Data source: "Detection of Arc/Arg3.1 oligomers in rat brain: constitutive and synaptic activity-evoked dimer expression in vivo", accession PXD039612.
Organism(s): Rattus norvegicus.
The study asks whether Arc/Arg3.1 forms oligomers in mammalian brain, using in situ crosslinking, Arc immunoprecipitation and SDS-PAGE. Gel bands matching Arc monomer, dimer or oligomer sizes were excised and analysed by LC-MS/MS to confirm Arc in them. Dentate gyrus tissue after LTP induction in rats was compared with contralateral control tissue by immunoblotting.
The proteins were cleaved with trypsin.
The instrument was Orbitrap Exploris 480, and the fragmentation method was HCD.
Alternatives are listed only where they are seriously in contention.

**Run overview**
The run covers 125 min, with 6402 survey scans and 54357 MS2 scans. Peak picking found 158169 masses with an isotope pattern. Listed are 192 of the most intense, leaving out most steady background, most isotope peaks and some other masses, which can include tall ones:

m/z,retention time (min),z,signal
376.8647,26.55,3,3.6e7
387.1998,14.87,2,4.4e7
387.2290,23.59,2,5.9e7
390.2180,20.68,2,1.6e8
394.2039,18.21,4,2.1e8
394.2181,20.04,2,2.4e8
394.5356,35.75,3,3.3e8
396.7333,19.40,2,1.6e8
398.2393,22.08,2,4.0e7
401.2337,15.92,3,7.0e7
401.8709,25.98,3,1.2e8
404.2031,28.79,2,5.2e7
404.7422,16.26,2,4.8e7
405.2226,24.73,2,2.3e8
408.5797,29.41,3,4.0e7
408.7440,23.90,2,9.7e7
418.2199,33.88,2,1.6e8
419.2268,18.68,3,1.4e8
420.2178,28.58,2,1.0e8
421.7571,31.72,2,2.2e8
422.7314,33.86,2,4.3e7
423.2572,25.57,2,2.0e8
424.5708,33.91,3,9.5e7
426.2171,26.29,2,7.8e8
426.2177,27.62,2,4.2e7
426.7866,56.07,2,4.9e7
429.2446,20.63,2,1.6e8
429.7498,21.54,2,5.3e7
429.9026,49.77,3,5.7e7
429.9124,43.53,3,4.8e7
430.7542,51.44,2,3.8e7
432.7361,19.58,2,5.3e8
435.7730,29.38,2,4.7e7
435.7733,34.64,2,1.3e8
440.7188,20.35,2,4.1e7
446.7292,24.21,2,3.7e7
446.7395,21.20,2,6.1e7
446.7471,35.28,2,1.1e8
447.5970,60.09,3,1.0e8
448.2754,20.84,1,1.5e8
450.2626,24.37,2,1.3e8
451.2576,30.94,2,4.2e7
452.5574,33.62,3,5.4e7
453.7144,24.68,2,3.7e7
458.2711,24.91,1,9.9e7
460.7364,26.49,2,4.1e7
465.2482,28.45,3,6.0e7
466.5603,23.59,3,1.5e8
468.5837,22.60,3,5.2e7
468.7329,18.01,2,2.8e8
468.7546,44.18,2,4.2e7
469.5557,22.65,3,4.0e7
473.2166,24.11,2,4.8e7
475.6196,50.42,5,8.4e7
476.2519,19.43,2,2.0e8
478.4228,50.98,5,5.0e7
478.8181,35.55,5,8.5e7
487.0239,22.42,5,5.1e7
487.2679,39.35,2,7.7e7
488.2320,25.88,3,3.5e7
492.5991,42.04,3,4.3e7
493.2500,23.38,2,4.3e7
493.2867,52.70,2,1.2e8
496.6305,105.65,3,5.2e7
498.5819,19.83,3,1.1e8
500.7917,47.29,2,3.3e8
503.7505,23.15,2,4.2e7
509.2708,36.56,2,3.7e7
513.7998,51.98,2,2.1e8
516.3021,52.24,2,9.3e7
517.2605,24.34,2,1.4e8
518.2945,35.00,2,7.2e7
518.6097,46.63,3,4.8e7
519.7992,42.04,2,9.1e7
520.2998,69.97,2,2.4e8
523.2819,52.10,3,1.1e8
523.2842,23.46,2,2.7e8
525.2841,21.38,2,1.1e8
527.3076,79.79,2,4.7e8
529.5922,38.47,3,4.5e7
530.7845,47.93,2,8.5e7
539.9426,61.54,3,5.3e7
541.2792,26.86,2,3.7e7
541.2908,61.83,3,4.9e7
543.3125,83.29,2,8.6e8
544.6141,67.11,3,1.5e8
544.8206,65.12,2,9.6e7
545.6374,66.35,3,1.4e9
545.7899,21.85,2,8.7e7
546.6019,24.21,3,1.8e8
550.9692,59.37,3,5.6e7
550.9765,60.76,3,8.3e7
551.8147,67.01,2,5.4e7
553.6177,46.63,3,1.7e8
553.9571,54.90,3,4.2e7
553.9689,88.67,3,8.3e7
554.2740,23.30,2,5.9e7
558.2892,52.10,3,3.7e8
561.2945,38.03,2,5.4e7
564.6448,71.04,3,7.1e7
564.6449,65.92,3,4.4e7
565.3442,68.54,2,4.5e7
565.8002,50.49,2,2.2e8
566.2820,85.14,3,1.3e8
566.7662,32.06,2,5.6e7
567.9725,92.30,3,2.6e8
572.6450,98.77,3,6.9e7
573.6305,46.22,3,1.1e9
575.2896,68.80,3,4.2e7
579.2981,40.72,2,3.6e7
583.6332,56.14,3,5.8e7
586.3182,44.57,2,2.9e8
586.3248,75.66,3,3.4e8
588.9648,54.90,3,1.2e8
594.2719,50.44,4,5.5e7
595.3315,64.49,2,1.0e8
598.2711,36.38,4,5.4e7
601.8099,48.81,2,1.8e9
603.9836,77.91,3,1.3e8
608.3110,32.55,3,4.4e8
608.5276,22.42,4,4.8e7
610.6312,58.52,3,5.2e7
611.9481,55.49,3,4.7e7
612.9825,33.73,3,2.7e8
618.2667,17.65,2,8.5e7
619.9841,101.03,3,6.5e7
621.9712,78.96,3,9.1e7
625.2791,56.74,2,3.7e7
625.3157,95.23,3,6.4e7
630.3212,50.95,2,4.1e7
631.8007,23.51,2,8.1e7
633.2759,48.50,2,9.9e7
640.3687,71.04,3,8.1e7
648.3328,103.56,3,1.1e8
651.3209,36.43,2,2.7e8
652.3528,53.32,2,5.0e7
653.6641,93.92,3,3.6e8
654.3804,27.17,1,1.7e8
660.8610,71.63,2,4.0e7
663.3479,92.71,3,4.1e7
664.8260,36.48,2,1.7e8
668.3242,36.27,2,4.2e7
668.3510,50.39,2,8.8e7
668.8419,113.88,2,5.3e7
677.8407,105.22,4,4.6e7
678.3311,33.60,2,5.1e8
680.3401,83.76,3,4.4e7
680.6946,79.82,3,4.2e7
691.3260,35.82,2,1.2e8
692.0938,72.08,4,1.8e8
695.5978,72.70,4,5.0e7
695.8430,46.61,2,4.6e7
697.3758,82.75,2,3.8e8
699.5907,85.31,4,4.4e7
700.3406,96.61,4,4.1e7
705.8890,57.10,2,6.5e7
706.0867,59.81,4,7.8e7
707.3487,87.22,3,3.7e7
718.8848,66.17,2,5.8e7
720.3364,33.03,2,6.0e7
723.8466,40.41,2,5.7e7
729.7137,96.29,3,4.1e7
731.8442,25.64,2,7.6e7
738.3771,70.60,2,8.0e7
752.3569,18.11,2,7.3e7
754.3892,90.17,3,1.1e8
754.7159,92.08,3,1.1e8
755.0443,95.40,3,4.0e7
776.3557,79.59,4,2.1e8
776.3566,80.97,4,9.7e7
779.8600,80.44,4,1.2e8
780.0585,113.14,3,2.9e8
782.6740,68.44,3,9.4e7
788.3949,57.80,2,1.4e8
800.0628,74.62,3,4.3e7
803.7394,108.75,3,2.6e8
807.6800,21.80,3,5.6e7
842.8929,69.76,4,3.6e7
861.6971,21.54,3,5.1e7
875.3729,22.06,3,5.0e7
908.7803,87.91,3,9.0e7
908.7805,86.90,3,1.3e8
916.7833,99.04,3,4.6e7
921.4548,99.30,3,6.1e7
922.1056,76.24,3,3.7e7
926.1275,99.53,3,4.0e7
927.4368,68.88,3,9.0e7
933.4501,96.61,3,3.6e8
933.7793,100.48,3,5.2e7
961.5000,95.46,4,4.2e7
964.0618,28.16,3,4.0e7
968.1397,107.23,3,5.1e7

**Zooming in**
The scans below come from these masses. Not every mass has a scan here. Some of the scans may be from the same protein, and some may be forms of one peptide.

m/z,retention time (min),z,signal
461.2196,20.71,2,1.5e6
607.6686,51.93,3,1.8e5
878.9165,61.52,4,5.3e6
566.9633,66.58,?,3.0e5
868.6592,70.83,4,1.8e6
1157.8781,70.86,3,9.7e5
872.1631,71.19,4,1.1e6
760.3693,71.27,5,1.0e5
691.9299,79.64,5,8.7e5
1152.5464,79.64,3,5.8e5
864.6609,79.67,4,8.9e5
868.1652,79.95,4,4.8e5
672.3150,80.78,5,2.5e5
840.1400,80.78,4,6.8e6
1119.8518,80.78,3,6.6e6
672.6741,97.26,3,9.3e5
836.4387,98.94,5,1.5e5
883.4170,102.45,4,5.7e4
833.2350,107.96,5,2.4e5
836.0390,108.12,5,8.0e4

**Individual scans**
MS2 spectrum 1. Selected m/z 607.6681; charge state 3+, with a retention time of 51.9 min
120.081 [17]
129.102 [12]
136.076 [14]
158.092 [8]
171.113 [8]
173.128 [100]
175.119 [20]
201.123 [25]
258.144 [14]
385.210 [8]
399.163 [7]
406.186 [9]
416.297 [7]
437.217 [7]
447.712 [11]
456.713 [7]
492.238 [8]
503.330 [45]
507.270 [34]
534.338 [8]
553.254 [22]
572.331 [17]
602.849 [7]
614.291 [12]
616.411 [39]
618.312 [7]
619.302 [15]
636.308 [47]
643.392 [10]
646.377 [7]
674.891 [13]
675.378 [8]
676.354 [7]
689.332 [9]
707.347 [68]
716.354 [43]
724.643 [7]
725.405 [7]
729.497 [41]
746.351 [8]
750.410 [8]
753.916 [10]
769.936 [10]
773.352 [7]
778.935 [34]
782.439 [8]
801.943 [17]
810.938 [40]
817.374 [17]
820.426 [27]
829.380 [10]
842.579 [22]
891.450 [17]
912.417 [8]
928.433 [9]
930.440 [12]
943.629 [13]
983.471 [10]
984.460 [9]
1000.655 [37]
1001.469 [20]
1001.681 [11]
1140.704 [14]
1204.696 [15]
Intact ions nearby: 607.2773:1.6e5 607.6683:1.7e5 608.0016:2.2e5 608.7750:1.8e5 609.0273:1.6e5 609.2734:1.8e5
Fragment assignments: 175.12 (y1) | 416.30 (y3) | 503.33 (y4) | 616.41 (y5) | 729.50 (y6) | 842.58 (y7) | 943.63 (y8) | 1000.66 (y9) | 1204.70 (y11) | 602.85 (y11²⁺) | 646.38 (y12²⁺) | 674.89 (y13²⁺) | 725.41 (y14²⁺) | 753.92 (y15²⁺) | 782.44 (y16²⁺) | 810.94 (y17²⁺) | 201.12 (b2) | 258.14 (b3) | 158.09 (y1-NH3) | 1140.70 (y11-CH4SO) | 778.94 (y17-CH4SO²⁺) | 801.94 (y17-H2O²⁺) | 173.13 (a2) | 171.11 (int. LG)
Ranking:
1) SLGGGTGSGM[Oxidation]GTLLISKIR (99%)
From: Tubulin beta-2A chain (Tubb2a, P85108) (or a close relative)

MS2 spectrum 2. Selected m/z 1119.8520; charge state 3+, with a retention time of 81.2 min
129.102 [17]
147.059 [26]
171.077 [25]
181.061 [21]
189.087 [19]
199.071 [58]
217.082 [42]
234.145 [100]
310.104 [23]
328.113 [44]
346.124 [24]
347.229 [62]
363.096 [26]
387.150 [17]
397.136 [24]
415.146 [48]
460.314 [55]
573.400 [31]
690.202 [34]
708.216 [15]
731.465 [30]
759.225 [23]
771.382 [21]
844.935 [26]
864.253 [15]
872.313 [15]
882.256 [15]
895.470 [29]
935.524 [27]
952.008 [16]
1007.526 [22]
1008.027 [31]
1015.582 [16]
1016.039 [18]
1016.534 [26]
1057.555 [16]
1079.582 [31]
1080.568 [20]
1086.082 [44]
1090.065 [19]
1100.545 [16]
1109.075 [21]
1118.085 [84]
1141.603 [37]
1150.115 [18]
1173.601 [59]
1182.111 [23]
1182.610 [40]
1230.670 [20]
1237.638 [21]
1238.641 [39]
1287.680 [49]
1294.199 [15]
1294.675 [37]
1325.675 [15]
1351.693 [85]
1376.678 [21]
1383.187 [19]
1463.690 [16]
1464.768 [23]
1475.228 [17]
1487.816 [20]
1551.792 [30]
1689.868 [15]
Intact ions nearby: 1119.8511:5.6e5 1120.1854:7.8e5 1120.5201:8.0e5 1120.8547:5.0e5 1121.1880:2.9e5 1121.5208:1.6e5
Fragment assignments: 234.15 (y2) | 347.23 (y3) | 460.31 (y4) | 573.40 (y5) | 731.47 (y7) | 935.52 (y9) | 1079.58 (y11) | 1237.64 (y13) | 1294.68 (y14) | 1351.69 (y15) | 1464.77 (y16) | 1551.79 (y17) | 844.94 (y18²⁺) | 895.47 (y19²⁺) | 952.01 (y20²⁺) | 1016.04 (y21²⁺) | 1118.09 (y23²⁺) | 1182.11 (y24²⁺) | 1238.64 (y25²⁺) | 1325.68 (y26²⁺) | 1383.19 (y27²⁺) | 217.08 (b2) | 346.12 (b3) | 708.22 (b6) | 882.26 (b7) | 129.10 (y1-H2O) | 1015.58 (y11-CH4SO) | 1230.67 (y14-CH4SO) | 1487.82 (y17-CH4SO) | 1007.53 (y21-NH3²⁺) | 1080.57 (y22-H2O²⁺) | 1086.08 (y23-CH4SO²⁺) | 1109.08 (y23-H2O²⁺) | 1150.12 (y24-CH4SO²⁺) | 1173.60 (y24-NH3²⁺) | 199.07 (b2-H2O) | 328.11 (b3-H2O) | 415.15 (b4-H2O) | 690.20 (b6-H2O) | 864.25 (b7-H2O) | 189.09 (a2) | 363.10 (int. SC[Carbamidomethyl]D) | 1008.03 (y21-NH3²⁺+i) | 1016.53 (y21²⁺+i) | 1182.61 (y24²⁺+i)
Ranking:
1) ESESC[Carbamidomethyl]DC[Propionamide]LQGFQLTHSLGGGTGSGM[Oxidation]GTLLISK (90%)
From: Tubulin beta-2A chain (Tubb2a, P85108) (or a close relative)

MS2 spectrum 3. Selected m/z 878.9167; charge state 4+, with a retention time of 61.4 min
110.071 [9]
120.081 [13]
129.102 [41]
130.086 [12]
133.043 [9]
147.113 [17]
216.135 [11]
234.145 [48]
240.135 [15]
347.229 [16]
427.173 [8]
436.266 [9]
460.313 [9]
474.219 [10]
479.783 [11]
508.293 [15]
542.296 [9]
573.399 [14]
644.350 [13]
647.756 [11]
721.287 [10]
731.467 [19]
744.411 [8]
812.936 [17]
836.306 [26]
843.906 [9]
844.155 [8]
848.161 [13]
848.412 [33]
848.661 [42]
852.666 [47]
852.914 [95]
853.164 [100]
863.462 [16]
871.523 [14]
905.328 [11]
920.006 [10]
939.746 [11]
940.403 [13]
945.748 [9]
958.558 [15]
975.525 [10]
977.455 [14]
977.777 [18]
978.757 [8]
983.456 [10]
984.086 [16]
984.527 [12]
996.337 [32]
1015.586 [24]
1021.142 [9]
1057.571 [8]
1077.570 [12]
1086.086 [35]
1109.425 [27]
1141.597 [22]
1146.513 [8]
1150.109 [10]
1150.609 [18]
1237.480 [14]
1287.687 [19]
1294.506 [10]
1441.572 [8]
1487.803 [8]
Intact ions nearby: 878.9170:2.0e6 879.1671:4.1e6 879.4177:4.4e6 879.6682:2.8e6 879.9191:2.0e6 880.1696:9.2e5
Fragment assignments: no ion series assigned
Ranking: no peptide assigned

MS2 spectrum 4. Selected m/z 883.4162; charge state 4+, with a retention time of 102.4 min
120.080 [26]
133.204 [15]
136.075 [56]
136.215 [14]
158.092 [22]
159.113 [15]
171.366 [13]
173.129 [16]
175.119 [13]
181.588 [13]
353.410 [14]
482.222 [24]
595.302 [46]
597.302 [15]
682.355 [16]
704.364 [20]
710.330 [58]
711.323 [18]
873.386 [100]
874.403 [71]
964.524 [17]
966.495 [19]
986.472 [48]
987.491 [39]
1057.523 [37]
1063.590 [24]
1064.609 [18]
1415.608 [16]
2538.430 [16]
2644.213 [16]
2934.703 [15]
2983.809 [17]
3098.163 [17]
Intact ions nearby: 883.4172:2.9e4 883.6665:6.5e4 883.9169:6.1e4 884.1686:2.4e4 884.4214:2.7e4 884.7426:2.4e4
Fragment assignments: 175.12 (y1) | 482.22 (y3) | 595.30 (y4) | 710.33 (y5) | 873.39 (y6) | 986.47 (y7) | 1057.52 (y8) | 1415.61 (y11) | 964.52 (b9) | 1063.59 (b10) | 704.36 (b13²⁺) | 158.09 (a2) | 120.08 (F immonium) | 136.08 (Y immonium)
Ranking:
1) NATLSVHQLVENTDETYSIDNEALYDIC[Carbamidomethyl]FR (90%)
From: Tubulin beta-2A chain (Tubb2a, P85108)

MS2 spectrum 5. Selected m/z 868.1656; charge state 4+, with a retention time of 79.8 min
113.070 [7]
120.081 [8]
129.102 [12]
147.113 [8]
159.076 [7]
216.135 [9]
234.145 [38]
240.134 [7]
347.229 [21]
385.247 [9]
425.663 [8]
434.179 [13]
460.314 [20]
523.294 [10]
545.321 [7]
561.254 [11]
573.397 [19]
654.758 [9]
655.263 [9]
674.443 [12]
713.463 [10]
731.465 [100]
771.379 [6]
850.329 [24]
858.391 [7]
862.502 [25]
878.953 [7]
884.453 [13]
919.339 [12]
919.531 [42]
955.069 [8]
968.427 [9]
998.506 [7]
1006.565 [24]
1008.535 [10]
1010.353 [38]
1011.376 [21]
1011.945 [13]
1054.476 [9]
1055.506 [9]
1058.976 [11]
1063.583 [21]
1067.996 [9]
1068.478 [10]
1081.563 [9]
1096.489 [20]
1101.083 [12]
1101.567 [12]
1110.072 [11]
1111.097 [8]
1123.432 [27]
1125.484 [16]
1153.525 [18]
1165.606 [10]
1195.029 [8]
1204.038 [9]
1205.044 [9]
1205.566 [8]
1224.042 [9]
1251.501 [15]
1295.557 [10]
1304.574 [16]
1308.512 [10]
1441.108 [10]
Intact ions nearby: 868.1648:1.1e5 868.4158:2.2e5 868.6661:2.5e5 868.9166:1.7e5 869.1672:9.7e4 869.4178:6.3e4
Fragment assignments: no ion series assigned
Ranking: none found

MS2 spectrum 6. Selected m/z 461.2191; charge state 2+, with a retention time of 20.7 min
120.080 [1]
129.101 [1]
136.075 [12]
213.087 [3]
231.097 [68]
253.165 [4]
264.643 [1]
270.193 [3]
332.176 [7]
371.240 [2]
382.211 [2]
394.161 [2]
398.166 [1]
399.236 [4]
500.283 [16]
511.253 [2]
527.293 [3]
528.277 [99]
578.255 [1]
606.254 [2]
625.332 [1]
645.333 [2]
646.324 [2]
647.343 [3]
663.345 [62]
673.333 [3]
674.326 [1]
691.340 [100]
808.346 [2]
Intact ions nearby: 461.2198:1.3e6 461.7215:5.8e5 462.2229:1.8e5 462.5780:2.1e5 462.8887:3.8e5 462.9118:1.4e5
Fragment assignments: 231.10 (y2) | 394.16 (y3) | 808.35 (y6) | 270.19 (b2) | 399.24 (b3) | 528.28 (b4) | 264.64 (b4²⁺) | 691.34 (b5) | 213.09 (y2-H2O) | 253.17 (b2-NH3) | 382.21 (b3-NH3) | 511.25 (b4-NH3) | 673.33 (b5-H2O) | 371.24 (a3) | 500.28 (a4) | 663.35 (a5) | 578.26 (int. REEY) | 136.08 (Y immonium)
Ranking:
1) IREEYPD (98%)
From: Tubulin beta-2A chain (Tubb2a, P85108) (or a close relative)

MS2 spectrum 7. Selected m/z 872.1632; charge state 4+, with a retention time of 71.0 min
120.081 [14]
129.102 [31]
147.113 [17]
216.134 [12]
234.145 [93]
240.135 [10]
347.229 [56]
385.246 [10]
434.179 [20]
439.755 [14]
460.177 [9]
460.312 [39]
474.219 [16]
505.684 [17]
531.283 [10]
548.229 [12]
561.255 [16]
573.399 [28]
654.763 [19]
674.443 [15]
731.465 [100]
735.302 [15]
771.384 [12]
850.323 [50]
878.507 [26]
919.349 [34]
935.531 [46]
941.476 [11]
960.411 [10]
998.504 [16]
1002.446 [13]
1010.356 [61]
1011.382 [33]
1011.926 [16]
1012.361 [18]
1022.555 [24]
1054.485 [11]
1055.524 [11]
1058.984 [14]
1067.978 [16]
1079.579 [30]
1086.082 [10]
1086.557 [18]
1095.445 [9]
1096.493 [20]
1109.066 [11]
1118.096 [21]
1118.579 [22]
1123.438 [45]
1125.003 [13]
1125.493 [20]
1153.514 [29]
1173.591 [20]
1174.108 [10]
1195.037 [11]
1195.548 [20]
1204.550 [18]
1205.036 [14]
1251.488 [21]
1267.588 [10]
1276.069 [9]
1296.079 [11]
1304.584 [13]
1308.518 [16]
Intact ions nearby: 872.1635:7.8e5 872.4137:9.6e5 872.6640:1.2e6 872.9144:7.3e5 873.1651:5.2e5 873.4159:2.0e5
Compared with scan 2, this peptide measures about 128.09 Da heavier. The peaks in common include scan 2's y2, y3, y4, y5, y7, y9 and y11. Shifted by that mass: that scan's b3 to 474.22 (b4 here), b7 to 1010.36 (b8 here).
Fragment assignments: 147.11 (y1) | 234.15 (y2) | 347.23 (y3) | 460.31 (y4) | 573.40 (y5) | 674.44 (y6) | 731.47 (y7) | 878.51 (y8) | 439.76 (y8²⁺) | 935.53 (y9) | 1022.56 (y10) | 1079.58 (y11) | 474.22 (b4) | 561.26 (b5) | 735.30 (b6) | 850.32 (b7) | 1010.36 (b8) | 505.68 (b8²⁺) | 1123.44 (b9) | 1251.49 (b10) | 1308.52 (b11) | 654.76 (b11²⁺) | 1067.98 (b18²⁺) | 1096.49 (b19²⁺) | 1125.00 (b20²⁺) | 1153.51 (b21²⁺) | 1276.07 (b24²⁺) | 1304.58 (b25²⁺) | 129.10 (y1-H2O) | 216.13 (y2-H2O) | 531.28 (y11-H2O²⁺) | 1109.07 (y23-H2O²⁺) | 1173.59 (y24-NH3²⁺) | 240.14 (b2-H2O) | 1002.45 (b17-H2O²⁺) | 1058.98 (b18-H2O²⁺) | 1195.04 (b22-H2O²⁺) | 1095.45 (a9) | 385.25 (int. GTLL) | 120.08 (F immonium) | 1195.55 (b22-H2O²⁺+i)
Ranking:
1) KESESC[Propionamide]DC[Carbamidomethyl]LQGFQLTHSLGGGTGSGM[Oxidation]GTLLISK (75%)
From: Tubulin beta-2A chain (Tubb2a, P85108) (or a close relative), if the peptide is right

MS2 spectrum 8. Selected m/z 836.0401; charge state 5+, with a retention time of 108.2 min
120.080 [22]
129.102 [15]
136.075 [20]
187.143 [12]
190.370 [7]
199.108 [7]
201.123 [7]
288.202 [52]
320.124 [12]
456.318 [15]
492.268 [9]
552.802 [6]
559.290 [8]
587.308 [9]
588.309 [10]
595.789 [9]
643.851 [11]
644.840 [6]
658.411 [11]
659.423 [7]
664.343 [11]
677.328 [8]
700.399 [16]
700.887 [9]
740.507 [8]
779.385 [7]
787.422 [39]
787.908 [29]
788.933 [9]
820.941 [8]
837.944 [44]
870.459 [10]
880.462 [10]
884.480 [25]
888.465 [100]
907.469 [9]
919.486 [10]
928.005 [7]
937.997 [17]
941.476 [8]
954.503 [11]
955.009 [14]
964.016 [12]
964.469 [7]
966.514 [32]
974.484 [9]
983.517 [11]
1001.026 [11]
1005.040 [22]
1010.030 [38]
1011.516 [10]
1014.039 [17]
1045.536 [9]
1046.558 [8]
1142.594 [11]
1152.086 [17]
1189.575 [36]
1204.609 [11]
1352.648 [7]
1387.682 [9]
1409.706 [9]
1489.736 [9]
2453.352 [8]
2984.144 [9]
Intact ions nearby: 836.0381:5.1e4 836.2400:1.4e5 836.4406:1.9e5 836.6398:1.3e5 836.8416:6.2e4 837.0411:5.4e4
Fragment assignments: 288.20 (y2) | 588.31 (y5) | 983.52 (y9) | 492.27 (y9²⁺) | 643.85 (y11²⁺) | 700.40 (y12²⁺) | 787.42 (y13²⁺) | 837.94 (y14²⁺) | 888.47 (y15²⁺) | 938.00 (y16²⁺) | 966.51 (y17²⁺) | 1010.03 (y18²⁺) | 456.32 (b4) | 658.41 (b6) | 884.48 (b16²⁺) | 928.01 (b17²⁺) | 1014.04 (b19²⁺) | 1001.03 (y18-H2O²⁺) | 587.31 (b11-H2O²⁺) | 700.89 (b13-H2O²⁺) | 919.49 (b17-NH3²⁺) | 954.50 (b18-H2O²⁺) | 955.01 (b18-NH3²⁺) | 1005.04 (b19-H2O²⁺) | 1142.59 (b22-H2O²⁺) | 187.14 (a2) | 199.11 (int. TP) | 201.12 (int. VT) | 320.12 (int. TMS) | 120.08 (F immonium) | 136.08 (Y immonium)
Ranking:
1) TLKLTTPTYGDLNHLVSATMSGVTTC[Propionamide]LRFPGQLNADLR (40%)
From: Tubulin beta-2A chain (Tubb2a, P85108) (or a close relative), if the peptide is right

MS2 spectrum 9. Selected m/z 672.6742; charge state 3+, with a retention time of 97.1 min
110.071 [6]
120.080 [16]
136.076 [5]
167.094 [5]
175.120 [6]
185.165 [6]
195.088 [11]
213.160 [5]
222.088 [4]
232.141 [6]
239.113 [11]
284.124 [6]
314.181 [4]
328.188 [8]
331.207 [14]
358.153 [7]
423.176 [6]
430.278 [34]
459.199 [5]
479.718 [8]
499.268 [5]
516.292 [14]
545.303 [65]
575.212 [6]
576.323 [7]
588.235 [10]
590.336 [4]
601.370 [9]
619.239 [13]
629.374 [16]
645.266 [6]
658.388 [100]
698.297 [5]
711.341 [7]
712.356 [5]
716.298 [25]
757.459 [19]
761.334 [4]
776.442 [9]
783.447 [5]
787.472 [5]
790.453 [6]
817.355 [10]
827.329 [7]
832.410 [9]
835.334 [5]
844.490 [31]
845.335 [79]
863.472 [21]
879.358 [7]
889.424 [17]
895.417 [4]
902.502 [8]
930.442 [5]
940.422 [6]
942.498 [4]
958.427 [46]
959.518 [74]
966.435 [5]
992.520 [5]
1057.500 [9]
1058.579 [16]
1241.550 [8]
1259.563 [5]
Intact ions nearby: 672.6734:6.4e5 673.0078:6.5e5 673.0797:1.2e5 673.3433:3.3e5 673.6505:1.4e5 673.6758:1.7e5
Fragment assignments: no ion series assigned
Ranking: unknown

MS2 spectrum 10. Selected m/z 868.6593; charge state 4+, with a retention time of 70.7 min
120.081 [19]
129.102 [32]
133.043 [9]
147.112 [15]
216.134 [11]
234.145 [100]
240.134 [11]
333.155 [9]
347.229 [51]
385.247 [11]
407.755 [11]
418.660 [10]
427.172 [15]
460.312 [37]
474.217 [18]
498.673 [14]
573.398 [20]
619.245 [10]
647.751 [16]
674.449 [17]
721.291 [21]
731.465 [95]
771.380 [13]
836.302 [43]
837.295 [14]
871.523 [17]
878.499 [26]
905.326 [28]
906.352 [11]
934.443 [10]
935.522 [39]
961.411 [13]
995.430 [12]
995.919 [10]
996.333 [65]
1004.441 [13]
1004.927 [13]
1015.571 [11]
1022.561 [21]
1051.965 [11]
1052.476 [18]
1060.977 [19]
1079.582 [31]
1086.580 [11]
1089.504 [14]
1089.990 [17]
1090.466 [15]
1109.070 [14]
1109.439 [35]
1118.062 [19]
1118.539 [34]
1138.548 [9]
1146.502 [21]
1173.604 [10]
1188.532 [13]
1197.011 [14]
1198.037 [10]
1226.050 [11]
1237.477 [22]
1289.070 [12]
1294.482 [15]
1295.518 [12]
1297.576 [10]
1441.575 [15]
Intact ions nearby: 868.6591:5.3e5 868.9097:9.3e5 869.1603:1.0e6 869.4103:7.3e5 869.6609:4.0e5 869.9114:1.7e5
Relative to scan 2, this peptide measures about 114.07 Da heavier. Shared peaks include scan 2's y2, y3, y4, y5, y7, y9, y11 and y23²⁺. Moved by the same mass: scan 2's b7 to 996.33 (b8 here).
Fragment assignments: 147.11 (y1) | 234.15 (y2) | 347.23 (y3) | 460.31 (y4) | 573.40 (y5) | 674.45 (y6) | 731.47 (y7) | 878.50 (y8) | 935.52 (y9) | 1022.56 (y10) | 1079.58 (y11) | 1118.06 (y23²⁺) | 474.22 (b4) | 721.29 (b6) | 836.30 (b7) | 418.66 (b7²⁺) | 996.33 (b8) | 498.67 (b8²⁺) | 1109.44 (b9) | 1237.48 (b10) | 619.25 (b10²⁺) | 1294.48 (b11) | 647.75 (b11²⁺) | 1441.58 (b12) | 1004.44 (b17²⁺) | 1060.98 (b18²⁺) | 1089.50 (b19²⁺) | 1146.50 (b21²⁺) | 1197.01 (b22²⁺) | 1297.58 (b25²⁺) | 129.10 (y1-H2O) | 216.13 (y2-H2O) | 871.52 (y9-CH4SO) | 1015.57 (y11-CH4SO) | 1109.07 (y23-H2O²⁺) | 1173.60 (y24-NH3²⁺) | 240.13 (b2-H2O) | 995.43 (b17-H2O²⁺) | 995.92 (b17-NH3²⁺) | 1051.97 (b18-H2O²⁺) | 1052.48 (b18-NH3²⁺) | 1188.53 (b22-NH3²⁺) | 1289.07 (b25-NH3²⁺) | 333.16 (int. QGF) | 385.25 (int. GTLL) | 120.08 (F immonium) | 133.04 (C(cam) immonium)
Ranking:
1) KESESC[Carbamidomethyl]DC[Carbamidomethyl]LQGFQLTHSLGGGTGSGM[Oxidation]GTLLISK (99%)
From: Tubulin beta-2A chain (Tubb2a, P85108) (or a close relative)

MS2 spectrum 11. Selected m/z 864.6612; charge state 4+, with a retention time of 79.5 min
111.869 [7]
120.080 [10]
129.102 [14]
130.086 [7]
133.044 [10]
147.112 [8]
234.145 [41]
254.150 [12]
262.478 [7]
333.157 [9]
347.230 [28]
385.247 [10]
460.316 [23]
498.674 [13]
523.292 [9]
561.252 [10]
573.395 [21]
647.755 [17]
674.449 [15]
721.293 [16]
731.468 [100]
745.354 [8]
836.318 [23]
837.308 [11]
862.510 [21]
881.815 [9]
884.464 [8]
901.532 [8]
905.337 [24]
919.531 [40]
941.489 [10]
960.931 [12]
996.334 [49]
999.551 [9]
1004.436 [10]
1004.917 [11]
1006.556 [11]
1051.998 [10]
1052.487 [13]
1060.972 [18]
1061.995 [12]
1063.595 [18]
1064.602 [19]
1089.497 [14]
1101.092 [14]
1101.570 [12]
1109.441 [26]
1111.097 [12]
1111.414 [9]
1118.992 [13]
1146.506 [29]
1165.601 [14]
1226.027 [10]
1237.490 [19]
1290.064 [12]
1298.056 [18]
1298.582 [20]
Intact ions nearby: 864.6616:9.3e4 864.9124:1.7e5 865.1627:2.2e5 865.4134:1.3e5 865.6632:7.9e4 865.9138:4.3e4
Relative to scan 10, the neutral mass is about 15.99 Da lighter. Recurring here: that scan's b21²⁺, y1, y2, y3, y4, y5, y6 and y7. Moved by the same mass: that scan's y8 to 862.51, y9 to 919.53, y10 to 1006.56, y11 to 1063.60.
Fragment assignments: 147.11 (y1) | 234.15 (y2) | 347.23 (y3) | 460.32 (y4) | 573.40 (y5) | 674.45 (y6) | 731.47 (y7) | 862.51 (y8) | 919.53 (y9) | 1006.56 (y10) | 1063.60 (y11) | 561.25 (b5) | 721.29 (b6) | 836.32 (b7) | 996.33 (b8) | 498.67 (b8²⁺) | 1109.44 (b9) | 1237.49 (b10) | 647.76 (b11²⁺) | 960.93 (b16²⁺) | 1004.44 (b17²⁺) | 1060.97 (b18²⁺) | 1089.50 (b19²⁺) | 1146.51 (b21²⁺) | 129.10 (y1-H2O) | 130.09 (y1-NH3) | 901.53 (y9-H2O) | 523.29 (y11-H2O²⁺) | 1101.09 (y23-H2O²⁺) | 1101.57 (y23-NH3²⁺) | 1165.60 (y24-NH3²⁺) | 333.16 (int. QGF) | 385.25 (int. GTLL) | 120.08 (F immonium) | 133.04 (C(cam) immonium) | 1064.60 (y11+i)
Ranking:
1) KESESC[Carbamidomethyl]DC[Carbamidomethyl]LQGFQLTHSLGGGTGSGMGTLLISK (99%)
From: Tubulin beta-2A chain (Tubb2a, P85108) (or a close relative)

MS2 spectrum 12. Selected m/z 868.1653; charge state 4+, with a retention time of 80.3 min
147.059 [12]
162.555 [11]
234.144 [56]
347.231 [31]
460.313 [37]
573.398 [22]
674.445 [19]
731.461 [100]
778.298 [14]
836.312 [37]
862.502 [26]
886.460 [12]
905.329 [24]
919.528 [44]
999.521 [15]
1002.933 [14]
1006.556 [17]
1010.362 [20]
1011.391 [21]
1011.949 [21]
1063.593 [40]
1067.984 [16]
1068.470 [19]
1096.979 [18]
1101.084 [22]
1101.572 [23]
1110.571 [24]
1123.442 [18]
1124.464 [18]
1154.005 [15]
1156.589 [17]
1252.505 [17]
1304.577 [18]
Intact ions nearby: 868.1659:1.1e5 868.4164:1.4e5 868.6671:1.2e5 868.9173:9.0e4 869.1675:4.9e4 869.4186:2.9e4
Fragment assignments: 234.14 (y2) | 347.23 (y3) | 460.31 (y4) | 573.40 (y5) | 674.45 (y6) | 731.46 (y7) | 862.50 (y8) | 919.53 (y9) | 1006.56 (y10) | 1063.59 (y11) | 836.31 (b7) | 1010.36 (b8) | 1123.44 (b9) | 1067.98 (b18²⁺) | 1304.58 (b25²⁺) | 999.52 (y21-NH3²⁺) | 1101.08 (y23-H2O²⁺) | 1101.57 (y23-NH3²⁺) | 1002.93 (b17-NH3²⁺)
Ranking:
1) KESESC[Carbamidomethyl]DC[Propionamide]LQGFQLTHSLGGGTGSGMGTLLISK (40%)
From: Tubulin beta-2A chain (Tubb2a, P85108) (or a close relative), if the peptide is right

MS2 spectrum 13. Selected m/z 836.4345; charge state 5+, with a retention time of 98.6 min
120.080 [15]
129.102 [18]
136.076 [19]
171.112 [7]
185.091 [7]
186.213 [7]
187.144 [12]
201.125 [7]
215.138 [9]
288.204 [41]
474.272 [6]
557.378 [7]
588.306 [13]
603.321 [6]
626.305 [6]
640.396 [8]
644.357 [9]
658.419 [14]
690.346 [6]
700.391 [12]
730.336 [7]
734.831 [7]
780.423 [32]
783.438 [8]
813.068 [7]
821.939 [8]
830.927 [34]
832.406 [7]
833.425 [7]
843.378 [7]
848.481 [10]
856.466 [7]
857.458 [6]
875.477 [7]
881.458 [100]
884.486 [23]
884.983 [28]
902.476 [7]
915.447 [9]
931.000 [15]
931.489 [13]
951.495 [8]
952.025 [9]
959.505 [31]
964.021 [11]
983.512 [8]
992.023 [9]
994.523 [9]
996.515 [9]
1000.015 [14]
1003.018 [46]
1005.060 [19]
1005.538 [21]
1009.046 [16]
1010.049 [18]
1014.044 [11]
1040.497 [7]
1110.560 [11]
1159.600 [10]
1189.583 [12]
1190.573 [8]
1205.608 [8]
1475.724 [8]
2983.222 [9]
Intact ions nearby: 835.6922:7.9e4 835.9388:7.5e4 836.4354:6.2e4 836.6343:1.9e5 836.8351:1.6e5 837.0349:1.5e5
Fragment assignments: 288.20 (y2) | 474.27 (y4) | 588.31 (y5) | 983.51 (y9) | 700.39 (y12²⁺) | 780.42 (y13²⁺) | 830.93 (y14²⁺) | 881.46 (y15²⁺) | 931.00 (y16²⁺) | 959.51 (y17²⁺) | 1003.02 (y18²⁺) | 996.52 (y27³⁺) | 215.14 (b2) | 658.42 (b6) | 884.49 (b16²⁺) | 1014.04 (b19²⁺) | 1159.60 (b22²⁺) | 821.94 (y14-H2O²⁺) | 994.52 (y18-NH3²⁺) | 640.40 (b6-H2O) | 644.36 (b12-NH3²⁺) | 875.48 (b16-H2O²⁺) | 1005.54 (b19-NH3²⁺) | 187.14 (a2) | 201.13 (int. VT) | 120.08 (F immonium) | 136.08 (Y immonium) | 884.98 (b16²⁺+i)
Ranking:
1) TLKLTTPTYGDLNHLVSATM[Oxidation]SGVTTC[Carbamidomethyl]LRFPGQLNADLR (90%)
From: Tubulin beta-2A chain (Tubb2a, P85108) (or a close relative)

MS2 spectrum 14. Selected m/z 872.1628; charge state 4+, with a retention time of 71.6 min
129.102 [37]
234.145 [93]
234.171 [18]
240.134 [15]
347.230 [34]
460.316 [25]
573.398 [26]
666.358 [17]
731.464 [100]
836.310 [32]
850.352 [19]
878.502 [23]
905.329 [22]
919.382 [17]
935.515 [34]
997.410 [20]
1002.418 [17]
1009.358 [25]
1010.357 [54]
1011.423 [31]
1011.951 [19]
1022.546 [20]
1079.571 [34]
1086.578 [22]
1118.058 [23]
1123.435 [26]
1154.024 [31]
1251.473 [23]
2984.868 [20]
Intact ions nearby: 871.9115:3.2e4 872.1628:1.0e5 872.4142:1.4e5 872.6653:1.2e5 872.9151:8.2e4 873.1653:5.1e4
Fragment assignments: 234.15 (y2) | 347.23 (y3) | 460.32 (y4) | 573.40 (y5) | 731.46 (y7) | 878.50 (y8) | 935.52 (y9) | 1022.55 (y10) | 1079.57 (y11) | 1118.06 (y23²⁺) | 836.31 (b7) | 1010.36 (b8) | 1123.44 (b9) | 1251.47 (b10) | 1011.42 (b17²⁺) | 129.10 (y1-H2O) | 240.13 (b2-H2O) | 1002.42 (b17-H2O²⁺)
Ranking:
1) KESESC[Carbamidomethyl]DC[Propionamide]LQGFQLTHSLGGGTGSGM[Oxidation]GTLLISK (40%)
From: Tubulin beta-2A chain (Tubb2a, P85108) (or a close relative), if the peptide is right

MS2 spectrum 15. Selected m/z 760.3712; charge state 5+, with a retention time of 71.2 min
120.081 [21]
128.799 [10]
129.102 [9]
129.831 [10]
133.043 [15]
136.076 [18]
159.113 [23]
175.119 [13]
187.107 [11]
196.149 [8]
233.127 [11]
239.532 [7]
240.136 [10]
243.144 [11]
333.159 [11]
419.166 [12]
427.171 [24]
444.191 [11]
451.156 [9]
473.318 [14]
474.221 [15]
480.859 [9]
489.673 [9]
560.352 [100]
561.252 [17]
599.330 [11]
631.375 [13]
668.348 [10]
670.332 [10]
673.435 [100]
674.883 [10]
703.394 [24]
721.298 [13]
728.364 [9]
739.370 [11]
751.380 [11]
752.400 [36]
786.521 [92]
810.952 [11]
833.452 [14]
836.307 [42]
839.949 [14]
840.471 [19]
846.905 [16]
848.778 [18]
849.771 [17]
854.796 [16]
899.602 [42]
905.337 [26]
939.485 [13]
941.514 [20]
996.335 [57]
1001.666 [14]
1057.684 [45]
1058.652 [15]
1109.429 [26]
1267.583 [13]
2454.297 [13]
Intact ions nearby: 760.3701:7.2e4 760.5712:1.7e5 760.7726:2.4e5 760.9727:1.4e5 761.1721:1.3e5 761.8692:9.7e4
Compared with scan 10, the neutral mass is about 326.21 Da heavier. The peaks in common include that scan's b4, b7, b8 and b9. Moved by the same mass: that scan's y1 to 473.32 (y3 here), y2 to 560.35 (y4 here), y3 to 673.44 (y5 here), y4 to 786.52 (y6 here), y5 to 899.60 (y7 here).
Fragment assignments: 175.12 (y1) | 473.32 (y3) | 560.35 (y4) | 673.44 (y5) | 786.52 (y6) | 899.60 (y7) | 1057.68 (y9) | 631.38 (y11²⁺) | 674.88 (y12²⁺) | 703.39 (y13²⁺) | 810.95 (y16²⁺) | 474.22 (b4) | 561.25 (b5) | 836.31 (b7) | 996.34 (b8) | 1109.43 (b9) | 721.30 (b12²⁺) | 240.14 (b2-H2O) | 489.67 (b8-H2O²⁺) | 120.08 (F immonium) | 133.04 (C(cam) immonium)
Ranking:
1) KESESC[Carbamidomethyl]DC[Carbamidomethyl]LQGFQLTHSLGGGTGSGM[Oxidation]GTLLISK[Carbamidomethyl]IR (75%)
From: Tubulin beta-2A chain (Tubb2a, P85108) (or a close relative), if the peptide is right

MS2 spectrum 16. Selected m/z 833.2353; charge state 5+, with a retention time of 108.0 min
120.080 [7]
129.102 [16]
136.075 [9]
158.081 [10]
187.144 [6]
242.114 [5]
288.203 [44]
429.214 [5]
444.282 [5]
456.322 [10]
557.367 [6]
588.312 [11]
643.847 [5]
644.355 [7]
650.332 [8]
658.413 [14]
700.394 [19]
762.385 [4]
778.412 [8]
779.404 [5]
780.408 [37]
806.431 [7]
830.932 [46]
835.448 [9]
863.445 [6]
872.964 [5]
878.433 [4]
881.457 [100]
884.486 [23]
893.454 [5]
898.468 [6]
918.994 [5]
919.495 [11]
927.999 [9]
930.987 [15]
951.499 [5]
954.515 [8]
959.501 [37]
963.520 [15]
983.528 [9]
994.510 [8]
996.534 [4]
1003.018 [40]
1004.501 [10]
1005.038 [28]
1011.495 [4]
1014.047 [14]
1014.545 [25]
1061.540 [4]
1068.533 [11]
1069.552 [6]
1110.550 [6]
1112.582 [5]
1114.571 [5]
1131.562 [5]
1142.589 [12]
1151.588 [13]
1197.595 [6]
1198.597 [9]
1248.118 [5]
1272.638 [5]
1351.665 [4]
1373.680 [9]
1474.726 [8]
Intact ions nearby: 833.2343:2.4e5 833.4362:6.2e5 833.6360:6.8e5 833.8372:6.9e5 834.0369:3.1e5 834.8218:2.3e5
Compared with scan 13, this peptide measures about 16.00 Da lighter. Shared peaks include that scan's y9, y12²⁺, y13²⁺, y14²⁺, y15²⁺, y16²⁺, y17²⁺ and y18²⁺. Shifted by that mass, divided by the ion's charge: scan 13's b22²⁺ to 1151.59.
Fragment assignments: 288.20 (y2) | 588.31 (y5) | 983.53 (y9) | 643.85 (y11²⁺) | 700.39 (y12²⁺) | 780.41 (y13²⁺) | 830.93 (y14²⁺) | 881.46 (y15²⁺) | 930.99 (y16²⁺) | 959.50 (y17²⁺) | 1003.02 (y18²⁺) | 1068.53 (y19²⁺) | 456.32 (b4) | 557.37 (b5) | 658.41 (b6) | 778.41 (b14²⁺) | 884.49 (b16²⁺) | 928.00 (b17²⁺) | 963.52 (b18²⁺) | 1014.05 (b19²⁺) | 1151.59 (b22²⁺) | 1112.58 (y10-H2O) | 994.51 (y18-NH3²⁺) | 1110.55 (y20-NH3²⁺) | 918.99 (b17-H2O²⁺) | 919.50 (b17-NH3²⁺) | 954.52 (b18-H2O²⁺) | 1005.04 (b19-H2O²⁺) | 1114.57 (b21-NH3²⁺) | 1142.59 (b22-H2O²⁺) | 1373.68 (b26-NH3²⁺) | 187.14 (a2) | 444.28 (int. KLTT) | 120.08 (F immonium) | 136.08 (Y immonium) | 1014.55 (b19²⁺+i)
Ranking:
1) TLKLTTPTYGDLNHLVSATMSGVTTC[Carbamidomethyl]LRFPGQLNADLR (99%)
From: Tubulin beta-2A chain (Tubb2a, P85108) (or a close relative)

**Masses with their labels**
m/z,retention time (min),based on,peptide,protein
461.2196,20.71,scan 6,IREEYPD,Tubb2a (or a close relative)
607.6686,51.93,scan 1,SLGGGTGSGM[Oxidation]GTLLISKIR,Tubb2a (or a close relative)
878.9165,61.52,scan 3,no label,-
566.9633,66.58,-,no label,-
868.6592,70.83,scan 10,KESESC[Carbamidomethyl]DC[Carbamidomethyl]LQGFQLTHSLGGGTGSGM[Oxidation]GTLLISK,Tubb2a (or a close relative)
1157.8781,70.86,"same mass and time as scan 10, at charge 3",KESESC[Carbamidomethyl]DC[Carbamidomethyl]LQGFQLTHSLGGGTGSGM[Oxidation]GTLLISK,Tubb2a (or a close relative)
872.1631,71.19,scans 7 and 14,KESESC[Propionamide]DC[Carbamidomethyl]LQGFQLTHSLGGGTGSGM[Oxidation]GTLLISK (uncertain),"Tubb2a (or a close relative), if the peptide is right"
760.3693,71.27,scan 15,KESESC[Carbamidomethyl]DC[Carbamidomethyl]LQGFQLTHSLGGGTGSGM[Oxidation]GTLLISK[Carbamidomethyl]IR (uncertain),"Tubb2a (or a close relative), if the peptide is right"
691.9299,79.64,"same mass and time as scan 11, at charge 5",KESESC[Carbamidomethyl]DC[Carbamidomethyl]LQGFQLTHSLGGGTGSGMGTLLISK,Tubb2a (or a close relative)
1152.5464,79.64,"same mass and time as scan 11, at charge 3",KESESC[Carbamidomethyl]DC[Carbamidomethyl]LQGFQLTHSLGGGTGSGMGTLLISK,Tubb2a (or a close relative)
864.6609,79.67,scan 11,KESESC[Carbamidomethyl]DC[Carbamidomethyl]LQGFQLTHSLGGGTGSGMGTLLISK,Tubb2a (or a close relative)
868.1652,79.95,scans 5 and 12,KESESC[Carbamidomethyl]DC[Propionamide]LQGFQLTHSLGGGTGSGMGTLLISK (only a guess),"Tubb2a (or a close relative), if the peptide is right"
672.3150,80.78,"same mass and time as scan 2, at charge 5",ESESC[Carbamidomethyl]DC[Propionamide]LQGFQLTHSLGGGTGSGM[Oxidation]GTLLISK,Tubb2a (or a close relative)
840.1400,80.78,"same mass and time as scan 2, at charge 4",ESESC[Carbamidomethyl]DC[Propionamide]LQGFQLTHSLGGGTGSGM[Oxidation]GTLLISK,Tubb2a (or a close relative)
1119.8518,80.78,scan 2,ESESC[Carbamidomethyl]DC[Propionamide]LQGFQLTHSLGGGTGSGM[Oxidation]GTLLISK,Tubb2a (or a close relative)
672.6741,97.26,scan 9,no label,-
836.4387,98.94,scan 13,TLKLTTPTYGDLNHLVSATM[Oxidation]SGVTTC[Carbamidomethyl]LRFPGQLNADLR,Tubb2a (or a close relative)
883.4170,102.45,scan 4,NATLSVHQLVENTDETYSIDNEALYDIC[Carbamidomethyl]FR,Tubb2a
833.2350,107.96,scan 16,TLKLTTPTYGDLNHLVSATMSGVTTC[Carbamidomethyl]LRFPGQLNADLR,Tubb2a (or a close relative)
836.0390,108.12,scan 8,TLKLTTPTYGDLNHLVSATMSGVTTC[Propionamide]LRFPGQLNADLR (only a guess),"Tubb2a (or a close relative), if the peptide is right"

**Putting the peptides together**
- Scans 1, 2, 4, 6, 10, 11, 13 and 16: 6 peptides of Tubulin beta-2A chain (Tubb2a, P85108). These scans cover residues 122-161 and 184-251 of its 445 residues. 5 of the peptides could also come from a close relative. Scans 7, 8, 12, 14 and 15 may belong here too.